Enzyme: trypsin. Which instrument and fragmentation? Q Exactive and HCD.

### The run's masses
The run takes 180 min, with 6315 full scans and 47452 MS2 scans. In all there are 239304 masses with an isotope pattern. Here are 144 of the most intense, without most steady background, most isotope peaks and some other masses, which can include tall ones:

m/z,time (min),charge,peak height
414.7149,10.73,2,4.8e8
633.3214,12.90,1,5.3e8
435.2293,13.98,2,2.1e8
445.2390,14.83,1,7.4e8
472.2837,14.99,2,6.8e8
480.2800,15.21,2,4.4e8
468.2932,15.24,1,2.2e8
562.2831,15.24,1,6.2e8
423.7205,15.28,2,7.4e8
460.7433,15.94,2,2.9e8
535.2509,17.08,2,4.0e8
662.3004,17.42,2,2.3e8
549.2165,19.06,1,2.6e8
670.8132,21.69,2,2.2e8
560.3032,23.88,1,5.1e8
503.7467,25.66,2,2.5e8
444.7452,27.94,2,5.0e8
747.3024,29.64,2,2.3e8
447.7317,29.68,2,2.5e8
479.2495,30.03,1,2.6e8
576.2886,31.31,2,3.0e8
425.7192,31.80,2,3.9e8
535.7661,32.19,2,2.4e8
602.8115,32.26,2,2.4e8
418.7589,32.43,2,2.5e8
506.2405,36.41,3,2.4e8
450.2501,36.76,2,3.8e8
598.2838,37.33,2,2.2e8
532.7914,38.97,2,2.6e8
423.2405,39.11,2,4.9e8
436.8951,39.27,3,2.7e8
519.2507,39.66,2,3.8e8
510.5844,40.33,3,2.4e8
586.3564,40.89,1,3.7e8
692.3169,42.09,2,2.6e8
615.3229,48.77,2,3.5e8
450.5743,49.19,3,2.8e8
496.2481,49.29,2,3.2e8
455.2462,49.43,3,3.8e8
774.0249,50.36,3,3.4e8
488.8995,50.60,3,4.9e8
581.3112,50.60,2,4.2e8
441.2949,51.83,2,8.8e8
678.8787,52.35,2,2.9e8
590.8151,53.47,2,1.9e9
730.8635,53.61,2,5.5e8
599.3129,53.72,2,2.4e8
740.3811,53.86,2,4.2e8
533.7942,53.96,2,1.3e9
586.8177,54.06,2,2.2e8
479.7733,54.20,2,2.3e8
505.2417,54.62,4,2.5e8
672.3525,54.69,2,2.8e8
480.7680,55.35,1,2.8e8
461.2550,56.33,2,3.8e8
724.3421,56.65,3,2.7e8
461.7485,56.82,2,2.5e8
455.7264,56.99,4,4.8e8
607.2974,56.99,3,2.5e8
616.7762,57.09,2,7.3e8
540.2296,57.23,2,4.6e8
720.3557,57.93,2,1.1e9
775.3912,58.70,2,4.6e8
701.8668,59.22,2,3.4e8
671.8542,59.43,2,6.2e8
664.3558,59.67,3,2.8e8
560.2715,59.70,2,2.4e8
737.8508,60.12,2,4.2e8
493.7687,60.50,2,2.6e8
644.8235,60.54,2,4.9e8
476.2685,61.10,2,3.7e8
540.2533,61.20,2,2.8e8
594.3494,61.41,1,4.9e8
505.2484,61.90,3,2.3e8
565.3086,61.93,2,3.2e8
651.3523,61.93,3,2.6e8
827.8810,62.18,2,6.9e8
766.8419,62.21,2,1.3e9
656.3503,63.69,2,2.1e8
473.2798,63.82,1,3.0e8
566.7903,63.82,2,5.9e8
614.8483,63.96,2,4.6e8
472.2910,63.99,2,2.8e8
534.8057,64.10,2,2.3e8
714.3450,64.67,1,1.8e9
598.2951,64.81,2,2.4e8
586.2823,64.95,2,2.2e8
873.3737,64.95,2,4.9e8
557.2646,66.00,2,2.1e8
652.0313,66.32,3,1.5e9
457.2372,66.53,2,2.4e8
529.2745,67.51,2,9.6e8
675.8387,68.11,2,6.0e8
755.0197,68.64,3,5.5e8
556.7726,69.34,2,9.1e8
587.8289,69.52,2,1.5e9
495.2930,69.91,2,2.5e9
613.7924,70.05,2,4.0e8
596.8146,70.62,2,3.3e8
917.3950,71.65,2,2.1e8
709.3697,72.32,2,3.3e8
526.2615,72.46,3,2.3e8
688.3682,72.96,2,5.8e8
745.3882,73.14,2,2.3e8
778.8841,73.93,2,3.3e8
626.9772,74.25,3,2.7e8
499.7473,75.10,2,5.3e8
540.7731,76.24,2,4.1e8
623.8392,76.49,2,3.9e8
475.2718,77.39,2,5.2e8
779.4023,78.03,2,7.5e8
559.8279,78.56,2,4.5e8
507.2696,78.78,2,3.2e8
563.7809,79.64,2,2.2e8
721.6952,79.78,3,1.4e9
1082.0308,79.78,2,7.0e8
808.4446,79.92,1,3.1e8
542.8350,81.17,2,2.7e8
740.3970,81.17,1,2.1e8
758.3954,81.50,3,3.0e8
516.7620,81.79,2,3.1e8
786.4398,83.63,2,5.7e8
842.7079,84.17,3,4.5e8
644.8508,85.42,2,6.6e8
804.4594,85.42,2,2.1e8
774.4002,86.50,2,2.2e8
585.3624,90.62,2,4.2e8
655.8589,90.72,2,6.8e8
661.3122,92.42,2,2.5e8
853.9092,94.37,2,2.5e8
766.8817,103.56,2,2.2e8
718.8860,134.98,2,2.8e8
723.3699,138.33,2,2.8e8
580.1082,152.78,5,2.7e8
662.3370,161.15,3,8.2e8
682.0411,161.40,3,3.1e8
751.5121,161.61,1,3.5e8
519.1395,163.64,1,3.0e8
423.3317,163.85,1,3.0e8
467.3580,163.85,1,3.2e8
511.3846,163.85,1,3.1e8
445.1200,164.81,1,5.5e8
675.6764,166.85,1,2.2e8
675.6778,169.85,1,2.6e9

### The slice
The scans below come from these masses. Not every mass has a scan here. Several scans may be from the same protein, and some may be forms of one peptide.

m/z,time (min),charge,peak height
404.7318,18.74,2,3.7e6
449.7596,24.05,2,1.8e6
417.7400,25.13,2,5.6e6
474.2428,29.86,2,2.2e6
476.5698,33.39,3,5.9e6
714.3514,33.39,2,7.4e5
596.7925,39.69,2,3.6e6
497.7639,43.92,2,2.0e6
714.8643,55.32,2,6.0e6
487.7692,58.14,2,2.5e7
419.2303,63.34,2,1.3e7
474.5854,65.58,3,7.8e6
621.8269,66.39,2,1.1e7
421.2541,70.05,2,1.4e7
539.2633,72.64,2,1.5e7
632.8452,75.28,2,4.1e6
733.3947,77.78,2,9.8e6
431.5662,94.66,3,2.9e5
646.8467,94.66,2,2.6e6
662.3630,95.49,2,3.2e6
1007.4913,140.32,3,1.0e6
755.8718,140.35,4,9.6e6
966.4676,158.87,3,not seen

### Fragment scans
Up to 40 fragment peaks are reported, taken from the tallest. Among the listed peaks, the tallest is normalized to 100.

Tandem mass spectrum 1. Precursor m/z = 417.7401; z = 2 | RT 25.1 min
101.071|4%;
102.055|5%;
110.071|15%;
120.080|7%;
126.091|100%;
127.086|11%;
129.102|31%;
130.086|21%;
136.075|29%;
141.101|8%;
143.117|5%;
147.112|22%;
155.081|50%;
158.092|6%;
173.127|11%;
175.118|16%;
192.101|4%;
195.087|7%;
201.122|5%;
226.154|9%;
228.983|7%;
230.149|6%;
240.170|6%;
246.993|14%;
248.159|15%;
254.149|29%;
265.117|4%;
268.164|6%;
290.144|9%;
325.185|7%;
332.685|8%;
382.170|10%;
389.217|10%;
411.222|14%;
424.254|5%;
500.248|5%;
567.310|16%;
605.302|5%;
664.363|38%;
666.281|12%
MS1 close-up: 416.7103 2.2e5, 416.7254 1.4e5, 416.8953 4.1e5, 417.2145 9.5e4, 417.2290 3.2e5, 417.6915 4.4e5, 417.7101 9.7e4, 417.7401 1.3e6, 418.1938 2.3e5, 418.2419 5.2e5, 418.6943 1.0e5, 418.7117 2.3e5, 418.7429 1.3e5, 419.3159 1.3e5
Fragment ions: 147.112 y1, 248.159 y2, 411.222 y3, 567.310 y5, 664.363 y6, 332.685 y6(2+), 268.164 b3, 325.185 b4, 424.254 b5, 129.102 y1-18, 130.086 y1-17, 230.149 y2-18, 143.117 a2, 240.170 a3, 254.149 int PGV, 136.075 Imm-Y
Sequence: GIPGVYTK [99%]

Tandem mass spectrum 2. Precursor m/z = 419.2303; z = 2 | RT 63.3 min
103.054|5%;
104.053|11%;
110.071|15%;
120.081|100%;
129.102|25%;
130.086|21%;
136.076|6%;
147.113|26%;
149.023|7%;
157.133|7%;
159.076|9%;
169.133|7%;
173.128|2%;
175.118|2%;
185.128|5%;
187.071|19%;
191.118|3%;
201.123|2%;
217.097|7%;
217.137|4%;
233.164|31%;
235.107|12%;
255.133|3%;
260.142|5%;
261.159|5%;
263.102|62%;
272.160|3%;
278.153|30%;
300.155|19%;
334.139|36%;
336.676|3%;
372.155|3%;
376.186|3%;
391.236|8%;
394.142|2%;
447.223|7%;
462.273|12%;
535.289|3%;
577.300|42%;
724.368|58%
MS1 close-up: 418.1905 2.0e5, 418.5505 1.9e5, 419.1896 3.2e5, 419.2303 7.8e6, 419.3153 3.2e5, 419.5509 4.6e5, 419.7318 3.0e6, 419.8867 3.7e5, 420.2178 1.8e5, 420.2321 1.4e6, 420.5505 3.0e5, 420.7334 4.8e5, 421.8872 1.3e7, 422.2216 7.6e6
Fragment ions: 147.113 y1, 391.236 y3, 462.273 y4, 577.300 y5, 261.159 b2, 376.186 b3, 447.223 b4, 129.102 y1-18, 130.086 y1-17, 233.164 a2, 159.076 int DA-28, 187.071 int DA, 300.155 int IDA, 104.053 Imm-M, 120.081 Imm-F
Sequence: FIDAMLK [75%]; or FIDALMK [15%]
Two adjacent residues could be the other way round.

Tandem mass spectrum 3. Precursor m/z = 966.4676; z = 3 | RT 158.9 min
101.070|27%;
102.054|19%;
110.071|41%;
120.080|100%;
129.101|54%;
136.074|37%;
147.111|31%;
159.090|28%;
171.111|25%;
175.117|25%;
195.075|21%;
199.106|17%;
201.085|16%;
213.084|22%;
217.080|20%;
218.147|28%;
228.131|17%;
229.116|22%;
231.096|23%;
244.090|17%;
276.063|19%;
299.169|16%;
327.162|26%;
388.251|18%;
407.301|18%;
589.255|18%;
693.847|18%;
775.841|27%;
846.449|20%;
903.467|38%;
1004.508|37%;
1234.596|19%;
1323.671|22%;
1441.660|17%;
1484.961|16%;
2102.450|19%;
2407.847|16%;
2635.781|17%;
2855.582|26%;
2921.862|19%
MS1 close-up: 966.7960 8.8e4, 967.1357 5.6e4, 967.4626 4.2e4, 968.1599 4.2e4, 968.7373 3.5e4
Fragment ions: 147.111 y1, 218.147 y2, 388.251 y4, 846.449 y8, 903.467 y9, 1004.508 y10, 1234.596 y12, 589.255 b5, 129.101 y1-18, 693.847 y14-18(2+), 299.169 int IQG, 327.162 int PTQ, 101.070 Imm-Q, 102.054 Imm-E, 120.080 Imm-F
Sequence: FDPTQFQDC[+57.0215]IIQGLTETGTDLEAVAK [90%]

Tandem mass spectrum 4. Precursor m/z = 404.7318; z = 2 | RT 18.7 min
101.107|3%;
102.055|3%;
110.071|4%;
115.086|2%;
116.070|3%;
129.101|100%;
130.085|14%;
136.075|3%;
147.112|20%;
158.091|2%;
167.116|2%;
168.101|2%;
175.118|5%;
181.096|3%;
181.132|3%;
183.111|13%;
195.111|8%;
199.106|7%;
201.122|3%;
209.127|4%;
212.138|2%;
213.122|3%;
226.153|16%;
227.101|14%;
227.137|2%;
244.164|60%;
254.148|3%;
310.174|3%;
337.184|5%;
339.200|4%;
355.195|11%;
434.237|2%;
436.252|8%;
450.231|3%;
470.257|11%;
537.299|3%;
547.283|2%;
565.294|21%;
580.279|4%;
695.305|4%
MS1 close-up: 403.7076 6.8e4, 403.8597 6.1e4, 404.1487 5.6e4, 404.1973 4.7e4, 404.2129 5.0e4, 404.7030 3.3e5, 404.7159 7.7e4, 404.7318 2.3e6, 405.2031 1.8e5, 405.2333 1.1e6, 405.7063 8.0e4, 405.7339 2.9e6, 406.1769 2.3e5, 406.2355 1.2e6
Fragment ions: 147.112 y1, 244.164 y2, 470.257 y4, 339.200 b3, 436.252 b4, 565.294 b5, 129.101 y1-18, 130.085 y1-17, 226.153 y2-18, 227.137 y2-17, 355.195 y3-18, 547.283 b5-18, 537.299 a5, 199.106 int PE-28, 227.101 int PE, 101.107 Imm-K, 102.055 Imm-E
Sequence: QPIPEPK [45%]

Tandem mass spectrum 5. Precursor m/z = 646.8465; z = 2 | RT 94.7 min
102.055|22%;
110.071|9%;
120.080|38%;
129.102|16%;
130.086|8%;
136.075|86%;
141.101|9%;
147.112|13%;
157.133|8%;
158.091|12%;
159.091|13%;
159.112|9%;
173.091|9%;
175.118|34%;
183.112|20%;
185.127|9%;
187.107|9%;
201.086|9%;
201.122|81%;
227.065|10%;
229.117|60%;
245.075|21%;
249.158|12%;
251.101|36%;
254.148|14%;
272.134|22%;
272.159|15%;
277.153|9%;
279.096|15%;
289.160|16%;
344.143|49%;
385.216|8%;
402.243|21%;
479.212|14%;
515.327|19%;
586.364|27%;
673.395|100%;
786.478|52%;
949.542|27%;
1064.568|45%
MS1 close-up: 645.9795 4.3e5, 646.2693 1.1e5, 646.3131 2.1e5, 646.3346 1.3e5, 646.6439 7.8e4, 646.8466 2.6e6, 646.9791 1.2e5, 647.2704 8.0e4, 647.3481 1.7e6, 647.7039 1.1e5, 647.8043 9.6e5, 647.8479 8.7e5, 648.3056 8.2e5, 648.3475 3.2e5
Fragment ions: 175.118 y1, 289.160 y2, 402.243 y3, 515.327 y4, 586.364 y5, 673.395 y6, 786.478 y7, 949.542 y8, 1064.568 y9, 229.117 b2, 344.143 b3, 158.091 y1-17, 272.134 y2-17, 385.216 y3-17, 201.122 a2, 157.133 int AI-28, 185.127 int AI, 227.065 int ED-18, 245.075 int ED, 249.158 int YL-28, 251.101 int DY-28, 254.148 int LSA-18, 272.159 int LSA, 277.153 int YL, 279.096 int DY, 479.212 int DYLS, 102.055 Imm-E, 136.075 Imm-Y
Sequence: VEDYLSAILNR [99%]

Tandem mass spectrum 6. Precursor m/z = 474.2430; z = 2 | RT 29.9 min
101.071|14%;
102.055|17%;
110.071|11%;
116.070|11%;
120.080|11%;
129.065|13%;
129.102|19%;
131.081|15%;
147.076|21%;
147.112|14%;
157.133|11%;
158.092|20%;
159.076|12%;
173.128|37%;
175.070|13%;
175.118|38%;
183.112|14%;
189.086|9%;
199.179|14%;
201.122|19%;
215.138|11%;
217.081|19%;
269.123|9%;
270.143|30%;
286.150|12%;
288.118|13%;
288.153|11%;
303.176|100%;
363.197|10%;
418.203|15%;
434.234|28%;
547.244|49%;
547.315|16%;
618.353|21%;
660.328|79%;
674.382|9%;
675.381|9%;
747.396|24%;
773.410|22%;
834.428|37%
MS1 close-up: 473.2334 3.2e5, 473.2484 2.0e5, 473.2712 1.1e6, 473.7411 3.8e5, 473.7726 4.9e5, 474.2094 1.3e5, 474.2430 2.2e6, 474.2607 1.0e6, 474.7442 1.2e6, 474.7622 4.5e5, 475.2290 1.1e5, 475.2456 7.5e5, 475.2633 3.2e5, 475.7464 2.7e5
Fragment ions: 175.118 y1, 303.176 y2, 418.203 y3, 547.244 y4, 660.328 y5, 773.410 y6, 175.070 b2, 288.153 b3, 158.092 y1-17, 286.150 y2-17, 270.143 b3-18, 147.076 a2, 173.128 int SI-28, 183.112 int SI-18, 201.122 int SI, 101.071 Imm-Q, 102.055 Imm-E
Sequence: SSILEDQR [99%]

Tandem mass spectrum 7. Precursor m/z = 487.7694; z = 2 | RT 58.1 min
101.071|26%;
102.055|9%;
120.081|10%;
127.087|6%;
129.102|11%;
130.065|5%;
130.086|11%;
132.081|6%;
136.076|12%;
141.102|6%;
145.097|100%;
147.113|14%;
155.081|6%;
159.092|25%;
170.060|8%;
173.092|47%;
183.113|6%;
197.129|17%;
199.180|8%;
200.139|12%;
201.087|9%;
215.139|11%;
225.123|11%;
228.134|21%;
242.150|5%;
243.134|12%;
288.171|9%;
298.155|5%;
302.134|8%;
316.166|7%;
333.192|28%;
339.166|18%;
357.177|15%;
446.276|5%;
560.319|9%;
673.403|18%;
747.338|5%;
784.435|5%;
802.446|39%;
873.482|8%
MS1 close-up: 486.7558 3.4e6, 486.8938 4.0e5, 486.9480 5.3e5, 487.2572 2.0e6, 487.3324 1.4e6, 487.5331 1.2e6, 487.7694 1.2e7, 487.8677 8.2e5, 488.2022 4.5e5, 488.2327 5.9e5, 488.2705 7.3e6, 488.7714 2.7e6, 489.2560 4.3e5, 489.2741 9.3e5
Fragment ions: 147.113 y1, 673.403 y5, 802.446 y6, 873.482 y7, 173.092 b2, 302.134 b3, 129.102 y1-18, 130.086 y1-17, 784.435 y6-18, 155.081 b2-18, 145.097 a2, 201.087 int AE, 242.150 int QI, 101.071 Imm-Q, 102.055 Imm-E
Sequence: TAEREQIK [50%]

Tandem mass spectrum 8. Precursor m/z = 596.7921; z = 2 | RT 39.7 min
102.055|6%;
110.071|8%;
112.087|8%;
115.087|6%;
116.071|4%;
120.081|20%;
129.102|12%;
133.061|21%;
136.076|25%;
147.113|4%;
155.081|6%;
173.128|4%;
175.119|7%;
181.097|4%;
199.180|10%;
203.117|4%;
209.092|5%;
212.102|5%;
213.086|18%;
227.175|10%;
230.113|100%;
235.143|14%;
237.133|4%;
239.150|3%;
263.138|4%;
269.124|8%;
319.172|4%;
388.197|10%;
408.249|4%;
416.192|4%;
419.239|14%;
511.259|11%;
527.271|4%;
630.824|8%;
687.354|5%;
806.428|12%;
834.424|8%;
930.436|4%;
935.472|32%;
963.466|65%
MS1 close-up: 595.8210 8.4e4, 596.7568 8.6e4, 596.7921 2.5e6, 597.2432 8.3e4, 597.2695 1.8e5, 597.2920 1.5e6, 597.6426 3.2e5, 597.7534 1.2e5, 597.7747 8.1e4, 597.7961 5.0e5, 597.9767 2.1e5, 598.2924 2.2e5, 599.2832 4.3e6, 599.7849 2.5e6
Fragment ions: 133.061 y1, 230.113 y2, 930.436 y9, 263.138 b2, 419.239 b3, 687.354 b7, 834.424 b8, 963.466 b9, 212.102 y2-18, 213.086 y2-17, 235.143 a2, 806.428 a8, 935.472 a9, 155.081 int PG, 269.124 int PGGG, 416.192 int PGGGF, 102.055 Imm-E, 112.087 Imm-R-17, 120.081 Imm-F, 136.076 Imm-Y
Sequence: YVRPGGGFEPN [99%]

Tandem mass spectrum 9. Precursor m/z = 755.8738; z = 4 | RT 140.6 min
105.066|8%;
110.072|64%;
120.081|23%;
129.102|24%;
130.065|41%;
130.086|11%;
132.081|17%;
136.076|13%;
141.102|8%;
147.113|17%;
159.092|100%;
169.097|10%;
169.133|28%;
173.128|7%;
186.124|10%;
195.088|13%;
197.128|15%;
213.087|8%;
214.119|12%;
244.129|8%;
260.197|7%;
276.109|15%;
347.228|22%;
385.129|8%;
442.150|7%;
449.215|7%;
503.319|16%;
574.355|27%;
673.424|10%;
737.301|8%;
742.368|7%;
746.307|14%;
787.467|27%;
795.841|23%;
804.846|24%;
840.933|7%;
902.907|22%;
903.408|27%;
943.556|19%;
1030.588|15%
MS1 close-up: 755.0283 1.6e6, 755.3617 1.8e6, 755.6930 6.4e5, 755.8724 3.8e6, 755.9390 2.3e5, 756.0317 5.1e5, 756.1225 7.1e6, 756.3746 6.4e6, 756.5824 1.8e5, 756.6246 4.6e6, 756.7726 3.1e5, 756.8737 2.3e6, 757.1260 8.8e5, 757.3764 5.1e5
Fragment ions: 147.113 y1, 260.197 y2, 347.228 y3, 503.319 y5, 574.355 y6, 673.424 y7, 787.467 y8, 943.556 y10, 1030.588 y11, 385.129 b3, 442.150 b4, 804.846 b15(2+), 902.907 b17(2+), 129.102 y1-18, 130.086 y1-17, 746.307 b14-18(2+), 795.841 b15-18(2+), 169.133 int VP-28, 186.124 int VN-28, 195.088 int HG, 197.128 int VP, 214.119 int VN, 244.129 int SGV, 110.072 Imm-H, 159.092 Imm-W, 903.408 b17(2+) isotope
Sequence: SC[+57.0215]HGWVLGEHGDSSVPVWSGVNVAGVSLK [90%]

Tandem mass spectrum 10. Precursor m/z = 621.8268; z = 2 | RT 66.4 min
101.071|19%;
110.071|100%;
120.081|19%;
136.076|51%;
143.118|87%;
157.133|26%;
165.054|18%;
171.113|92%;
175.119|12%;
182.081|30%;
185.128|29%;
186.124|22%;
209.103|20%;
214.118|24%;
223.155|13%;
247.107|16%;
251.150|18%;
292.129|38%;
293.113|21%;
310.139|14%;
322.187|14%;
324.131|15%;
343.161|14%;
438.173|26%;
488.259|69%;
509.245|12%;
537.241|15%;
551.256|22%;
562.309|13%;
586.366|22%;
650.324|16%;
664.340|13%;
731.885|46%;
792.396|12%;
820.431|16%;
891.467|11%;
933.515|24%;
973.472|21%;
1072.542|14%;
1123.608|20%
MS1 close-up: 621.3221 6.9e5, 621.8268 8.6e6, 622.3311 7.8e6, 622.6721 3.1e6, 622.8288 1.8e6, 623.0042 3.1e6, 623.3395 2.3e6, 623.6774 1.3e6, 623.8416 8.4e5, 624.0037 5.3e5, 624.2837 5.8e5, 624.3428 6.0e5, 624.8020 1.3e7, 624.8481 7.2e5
Fragment ions: 182.081 y1, 310.139 y2, 973.472 y8, 1072.542 y9, 171.113 b2, 820.431 b8, 933.515 b9, 292.129 y2-18, 293.113 y2-17, 143.118 a2, 186.124 int VN-28, 209.103 int AH, 214.118 int VN, 223.155 int HL-28, 251.150 int HL, 322.187 int AHL, 324.131 int DAH, 438.173 int NDAH, 101.071 Imm-Q, 110.071 Imm-H, 136.076 Imm-Y
Sequence: VAVNDAHLLQY [99%]

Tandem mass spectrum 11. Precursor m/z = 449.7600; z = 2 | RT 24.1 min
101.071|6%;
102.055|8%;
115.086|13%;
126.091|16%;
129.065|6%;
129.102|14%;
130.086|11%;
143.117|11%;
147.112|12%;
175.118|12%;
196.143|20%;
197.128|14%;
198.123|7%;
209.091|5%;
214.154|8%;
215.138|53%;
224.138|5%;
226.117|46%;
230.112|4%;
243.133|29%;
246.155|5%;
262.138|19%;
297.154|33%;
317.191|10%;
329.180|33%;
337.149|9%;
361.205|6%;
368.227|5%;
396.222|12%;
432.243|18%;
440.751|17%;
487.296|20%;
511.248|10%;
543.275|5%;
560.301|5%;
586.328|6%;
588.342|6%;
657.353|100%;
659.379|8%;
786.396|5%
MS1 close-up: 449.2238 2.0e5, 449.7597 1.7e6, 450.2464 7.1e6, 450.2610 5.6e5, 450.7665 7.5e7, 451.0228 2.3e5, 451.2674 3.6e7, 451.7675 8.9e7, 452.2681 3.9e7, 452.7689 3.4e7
Fragment ions: 175.118 y1, 487.296 y4, 226.117 b2, 209.091 b2-17, 101.071 a1, 198.123 a2, 440.751 precursor-18(2+)
Sequence: QPVSALQR [65%]

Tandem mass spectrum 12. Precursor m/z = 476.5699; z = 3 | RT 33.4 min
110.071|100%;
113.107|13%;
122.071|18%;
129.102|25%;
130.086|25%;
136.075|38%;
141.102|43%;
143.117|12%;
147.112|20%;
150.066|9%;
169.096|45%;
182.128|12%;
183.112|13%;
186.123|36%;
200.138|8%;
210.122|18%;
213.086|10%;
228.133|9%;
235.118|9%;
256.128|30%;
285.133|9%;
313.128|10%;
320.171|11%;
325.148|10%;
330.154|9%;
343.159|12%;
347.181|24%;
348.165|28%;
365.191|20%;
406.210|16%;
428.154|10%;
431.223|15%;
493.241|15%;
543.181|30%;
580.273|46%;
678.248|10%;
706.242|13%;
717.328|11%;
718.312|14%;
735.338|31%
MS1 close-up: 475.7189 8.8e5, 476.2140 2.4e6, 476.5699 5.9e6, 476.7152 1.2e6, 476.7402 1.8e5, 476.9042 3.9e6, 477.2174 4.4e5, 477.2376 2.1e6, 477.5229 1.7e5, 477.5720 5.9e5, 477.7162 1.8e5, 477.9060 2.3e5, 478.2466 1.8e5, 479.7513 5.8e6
Fragment ions: 406.210 y4, 493.241 y5, 580.273 y6, 347.181 y7(2+), 228.133 b2, 365.191 b3, 735.338 b7, 210.122 b2-18, 348.165 b3-17, 717.328 b7-18, 718.312 b7-17, 200.138 a2, 213.086 int PD, 235.118 int HP, 110.071 Imm-H
Sequence: QVHPDTGISSKAMG [90%]

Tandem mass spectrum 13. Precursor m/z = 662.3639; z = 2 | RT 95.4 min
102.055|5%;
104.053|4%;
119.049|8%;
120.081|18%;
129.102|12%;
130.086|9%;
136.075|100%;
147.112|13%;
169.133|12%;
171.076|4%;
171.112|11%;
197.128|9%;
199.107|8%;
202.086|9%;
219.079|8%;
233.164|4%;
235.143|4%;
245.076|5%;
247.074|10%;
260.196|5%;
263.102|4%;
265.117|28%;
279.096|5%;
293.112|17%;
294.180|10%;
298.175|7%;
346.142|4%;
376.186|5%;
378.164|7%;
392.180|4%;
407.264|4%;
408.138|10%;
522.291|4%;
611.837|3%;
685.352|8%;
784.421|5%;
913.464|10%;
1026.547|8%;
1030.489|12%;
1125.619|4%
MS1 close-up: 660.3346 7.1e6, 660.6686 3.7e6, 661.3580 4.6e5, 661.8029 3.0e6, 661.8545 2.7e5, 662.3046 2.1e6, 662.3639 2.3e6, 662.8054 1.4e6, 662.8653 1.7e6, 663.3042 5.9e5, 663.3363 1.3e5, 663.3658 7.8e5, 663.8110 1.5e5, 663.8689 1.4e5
Fragment ions: 147.112 y1, 260.196 y2, 913.464 y7, 1026.547 y8, 1125.619 y9, 611.837 y10(2+), 199.107 b2, 298.175 b3, 129.102 y1-18, 130.086 y1-17, 171.112 a2, 169.133 int PV-28, 197.128 int PV, 263.102 int FD, 265.117 int YE-28, 293.112 int YE, 376.186 int LFD, 378.164 int DVY, 392.180 int VYE, 102.055 Imm-E, 120.081 Imm-F, 136.075 Imm-Y
Sequence: TPVLFDVYEIK [99%]

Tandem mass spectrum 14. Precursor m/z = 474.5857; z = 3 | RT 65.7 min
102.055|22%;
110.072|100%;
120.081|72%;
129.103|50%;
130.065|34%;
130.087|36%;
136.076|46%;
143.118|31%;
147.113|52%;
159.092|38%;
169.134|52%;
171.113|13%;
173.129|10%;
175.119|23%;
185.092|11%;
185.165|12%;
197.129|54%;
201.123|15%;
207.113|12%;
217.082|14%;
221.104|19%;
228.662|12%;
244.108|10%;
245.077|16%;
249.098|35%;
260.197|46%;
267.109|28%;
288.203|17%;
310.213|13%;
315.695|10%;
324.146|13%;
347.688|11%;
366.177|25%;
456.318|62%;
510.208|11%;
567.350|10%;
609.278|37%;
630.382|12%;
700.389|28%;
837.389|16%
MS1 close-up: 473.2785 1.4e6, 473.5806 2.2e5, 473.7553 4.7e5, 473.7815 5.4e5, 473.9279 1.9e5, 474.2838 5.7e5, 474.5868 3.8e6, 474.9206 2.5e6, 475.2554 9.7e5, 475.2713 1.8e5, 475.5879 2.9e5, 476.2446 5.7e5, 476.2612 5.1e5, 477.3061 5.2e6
Fragment ions: 147.113 y1, 260.197 y2, 456.318 y4, 228.662 y4(2+), 700.389 y6, 366.177 b3, 609.278 b5, 837.389 b7, 129.103 y1-18, 130.087 y1-17, 567.350 y5-18, 201.123 a2, 143.118 int GL-28, 169.134 int PV-28, 171.113 int GL, 197.129 int PV, 217.082 int DE-28, 244.108 int WG, 245.077 int DE, 249.098 int EH-18, 267.109 int EH, 310.213 int PVL, 324.146 int HW, 510.208 int EHWG, 102.055 Imm-E, 110.072 Imm-H, 159.092 Imm-W
Sequence: VEHWGLDEPVLK [99%]

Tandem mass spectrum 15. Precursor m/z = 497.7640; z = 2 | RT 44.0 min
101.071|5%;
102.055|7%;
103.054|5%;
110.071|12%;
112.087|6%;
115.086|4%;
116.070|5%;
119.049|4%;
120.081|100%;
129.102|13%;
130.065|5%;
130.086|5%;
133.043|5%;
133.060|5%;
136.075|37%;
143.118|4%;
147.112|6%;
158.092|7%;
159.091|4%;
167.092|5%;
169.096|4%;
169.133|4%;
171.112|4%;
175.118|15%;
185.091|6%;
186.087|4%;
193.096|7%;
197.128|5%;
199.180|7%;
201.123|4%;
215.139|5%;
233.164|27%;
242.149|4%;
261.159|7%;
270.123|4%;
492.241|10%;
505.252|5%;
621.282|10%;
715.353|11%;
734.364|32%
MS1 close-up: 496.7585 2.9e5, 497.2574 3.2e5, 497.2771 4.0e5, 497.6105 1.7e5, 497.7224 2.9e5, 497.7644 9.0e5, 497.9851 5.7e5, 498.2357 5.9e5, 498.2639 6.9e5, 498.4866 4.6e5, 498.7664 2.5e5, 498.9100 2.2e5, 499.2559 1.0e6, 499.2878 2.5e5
Fragment ions: 147.112 y1, 261.159 b2, 492.241 b5, 621.282 b6, 734.364 b7, 129.102 y1-18, 130.086 y1-17, 233.164 a2, 201.123 int IS, 102.055 Imm-E, 120.081 Imm-F
Sequence: FISSGELNK [55%]; or FIIESTER [20%]
Another sequence also explains some of the peaks.

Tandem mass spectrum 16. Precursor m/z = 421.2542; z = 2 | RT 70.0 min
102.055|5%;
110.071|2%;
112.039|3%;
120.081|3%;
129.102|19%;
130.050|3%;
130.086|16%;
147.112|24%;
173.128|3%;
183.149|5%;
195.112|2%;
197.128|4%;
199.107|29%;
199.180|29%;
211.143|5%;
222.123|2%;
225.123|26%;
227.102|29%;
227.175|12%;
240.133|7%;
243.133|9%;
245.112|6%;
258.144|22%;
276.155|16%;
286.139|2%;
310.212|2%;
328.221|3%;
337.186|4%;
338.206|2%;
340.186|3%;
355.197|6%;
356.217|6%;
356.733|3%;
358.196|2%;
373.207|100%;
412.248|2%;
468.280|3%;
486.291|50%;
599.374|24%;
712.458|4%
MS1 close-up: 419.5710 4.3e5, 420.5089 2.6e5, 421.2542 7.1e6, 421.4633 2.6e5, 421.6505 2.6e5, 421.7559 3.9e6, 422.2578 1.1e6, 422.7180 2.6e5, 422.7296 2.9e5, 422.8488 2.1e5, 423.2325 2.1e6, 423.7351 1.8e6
Fragment ions: 147.112 y1, 276.155 y2, 373.207 y3, 486.291 y4, 599.374 y5, 712.458 y6, 356.733 y6(2+), 243.133 b2, 356.217 b3, 129.102 y1-18, 130.086 y1-17, 258.144 y2-18, 355.197 y3-18, 468.280 y4-18, 225.123 b2-18, 338.206 b3-18, 102.055 a1, 328.221 a3, 412.248 precursor-18(2+), 183.149 int IP-28, 199.107 int PE-28, 199.180 int IL-28, 211.143 int IP, 227.102 int PE, 227.175 int IL, 340.186 int IPE
Sequence: EILIPEK [55%]; or IELIPEK [10%]; or LELLPEK [10%]

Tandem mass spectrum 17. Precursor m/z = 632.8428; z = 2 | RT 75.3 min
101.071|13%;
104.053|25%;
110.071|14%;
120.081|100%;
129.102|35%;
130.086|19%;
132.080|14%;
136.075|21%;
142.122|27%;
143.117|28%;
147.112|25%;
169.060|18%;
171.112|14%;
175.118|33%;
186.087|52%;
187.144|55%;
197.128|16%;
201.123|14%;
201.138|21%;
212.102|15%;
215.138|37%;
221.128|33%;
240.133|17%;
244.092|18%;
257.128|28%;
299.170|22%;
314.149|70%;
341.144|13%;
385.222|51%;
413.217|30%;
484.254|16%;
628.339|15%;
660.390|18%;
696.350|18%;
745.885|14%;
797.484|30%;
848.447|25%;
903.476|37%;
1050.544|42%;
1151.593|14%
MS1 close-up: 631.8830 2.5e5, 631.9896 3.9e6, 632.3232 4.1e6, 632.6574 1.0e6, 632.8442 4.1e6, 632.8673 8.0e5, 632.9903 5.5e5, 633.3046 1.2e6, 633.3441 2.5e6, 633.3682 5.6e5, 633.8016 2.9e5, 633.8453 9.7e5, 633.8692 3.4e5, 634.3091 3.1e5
Fragment ions: 147.112 y1, 660.390 y6, 903.476 y8, 1050.544 y9, 1151.593 y10, 215.138 b2, 129.102 y1-18, 130.086 y1-17, 197.128 b2-18, 187.144 a2, 101.071 Imm-Q, 120.081 Imm-F
Sequence: ITFDQADLTIK [99%]

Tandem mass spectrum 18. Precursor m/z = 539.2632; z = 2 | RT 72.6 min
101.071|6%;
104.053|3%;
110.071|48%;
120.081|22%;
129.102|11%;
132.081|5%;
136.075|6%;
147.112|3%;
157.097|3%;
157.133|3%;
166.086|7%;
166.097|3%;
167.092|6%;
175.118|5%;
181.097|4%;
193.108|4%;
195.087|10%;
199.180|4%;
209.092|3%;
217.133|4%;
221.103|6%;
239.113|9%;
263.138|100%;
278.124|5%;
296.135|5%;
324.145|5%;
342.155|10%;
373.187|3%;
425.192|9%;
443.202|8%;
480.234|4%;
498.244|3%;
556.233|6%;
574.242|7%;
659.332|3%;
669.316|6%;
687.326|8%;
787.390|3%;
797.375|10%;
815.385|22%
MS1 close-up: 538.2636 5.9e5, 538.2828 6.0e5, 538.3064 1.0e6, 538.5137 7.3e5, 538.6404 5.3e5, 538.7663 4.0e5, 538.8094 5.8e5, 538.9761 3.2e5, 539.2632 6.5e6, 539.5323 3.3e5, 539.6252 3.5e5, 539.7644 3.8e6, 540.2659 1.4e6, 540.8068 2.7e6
Fragment ions: 166.086 y1, 263.138 y2, 342.155 b3, 443.202 b4, 574.242 b5, 687.326 b6, 815.385 b7, 373.187 y3-18, 324.145 b3-18, 425.192 b4-18, 556.233 b5-18, 669.316 b6-18, 797.375 b7-18, 659.332 a6, 787.390 a7, 167.092 int GH-28, 195.087 int GH, 221.103 int HT-18, 239.113 int HT, 278.124 int GHT-18, 296.135 int GHT, 101.071 Imm-Q, 104.053 Imm-M, 110.071 Imm-H, 120.081 Imm-F
Sequence: FGHTMLQPF [99%]

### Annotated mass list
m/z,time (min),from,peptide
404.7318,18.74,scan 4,QPIPEPK (only a guess)
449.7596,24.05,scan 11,QPVSALQR (uncertain)
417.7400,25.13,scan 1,GIPGVYTK
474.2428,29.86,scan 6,SSILEDQR
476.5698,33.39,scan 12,QVHPDTGISSKAMG
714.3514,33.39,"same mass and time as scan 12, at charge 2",QVHPDTGISSKAMG
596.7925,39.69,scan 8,YVRPGGGFEPN
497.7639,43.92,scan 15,FISSGELNK (uncertain)
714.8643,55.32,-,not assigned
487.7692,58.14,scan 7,TAEREQIK (only a guess)
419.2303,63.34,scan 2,FIDAMLK (uncertain)
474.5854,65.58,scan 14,VEHWGLDEPVLK
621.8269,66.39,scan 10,VAVNDAHLLQY
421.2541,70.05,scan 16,EILIPEK (uncertain)
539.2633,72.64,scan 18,FGHTMLQPF
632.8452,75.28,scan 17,ITFDQADLTIK
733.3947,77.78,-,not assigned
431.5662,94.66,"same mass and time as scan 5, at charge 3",VEDYLSAILNR
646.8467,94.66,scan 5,VEDYLSAILNR
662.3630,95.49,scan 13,TPVLFDVYEIK
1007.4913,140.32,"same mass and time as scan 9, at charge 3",SC[+57.0215]HGWVLGEHGDSSVPVWSGVNVAGVSLK
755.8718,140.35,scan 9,SC[+57.0215]HGWVLGEHGDSSVPVWSGVNVAGVSLK
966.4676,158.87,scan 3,FDPTQFQDC[+57.0215]IIQGLTETGTDLEAVAK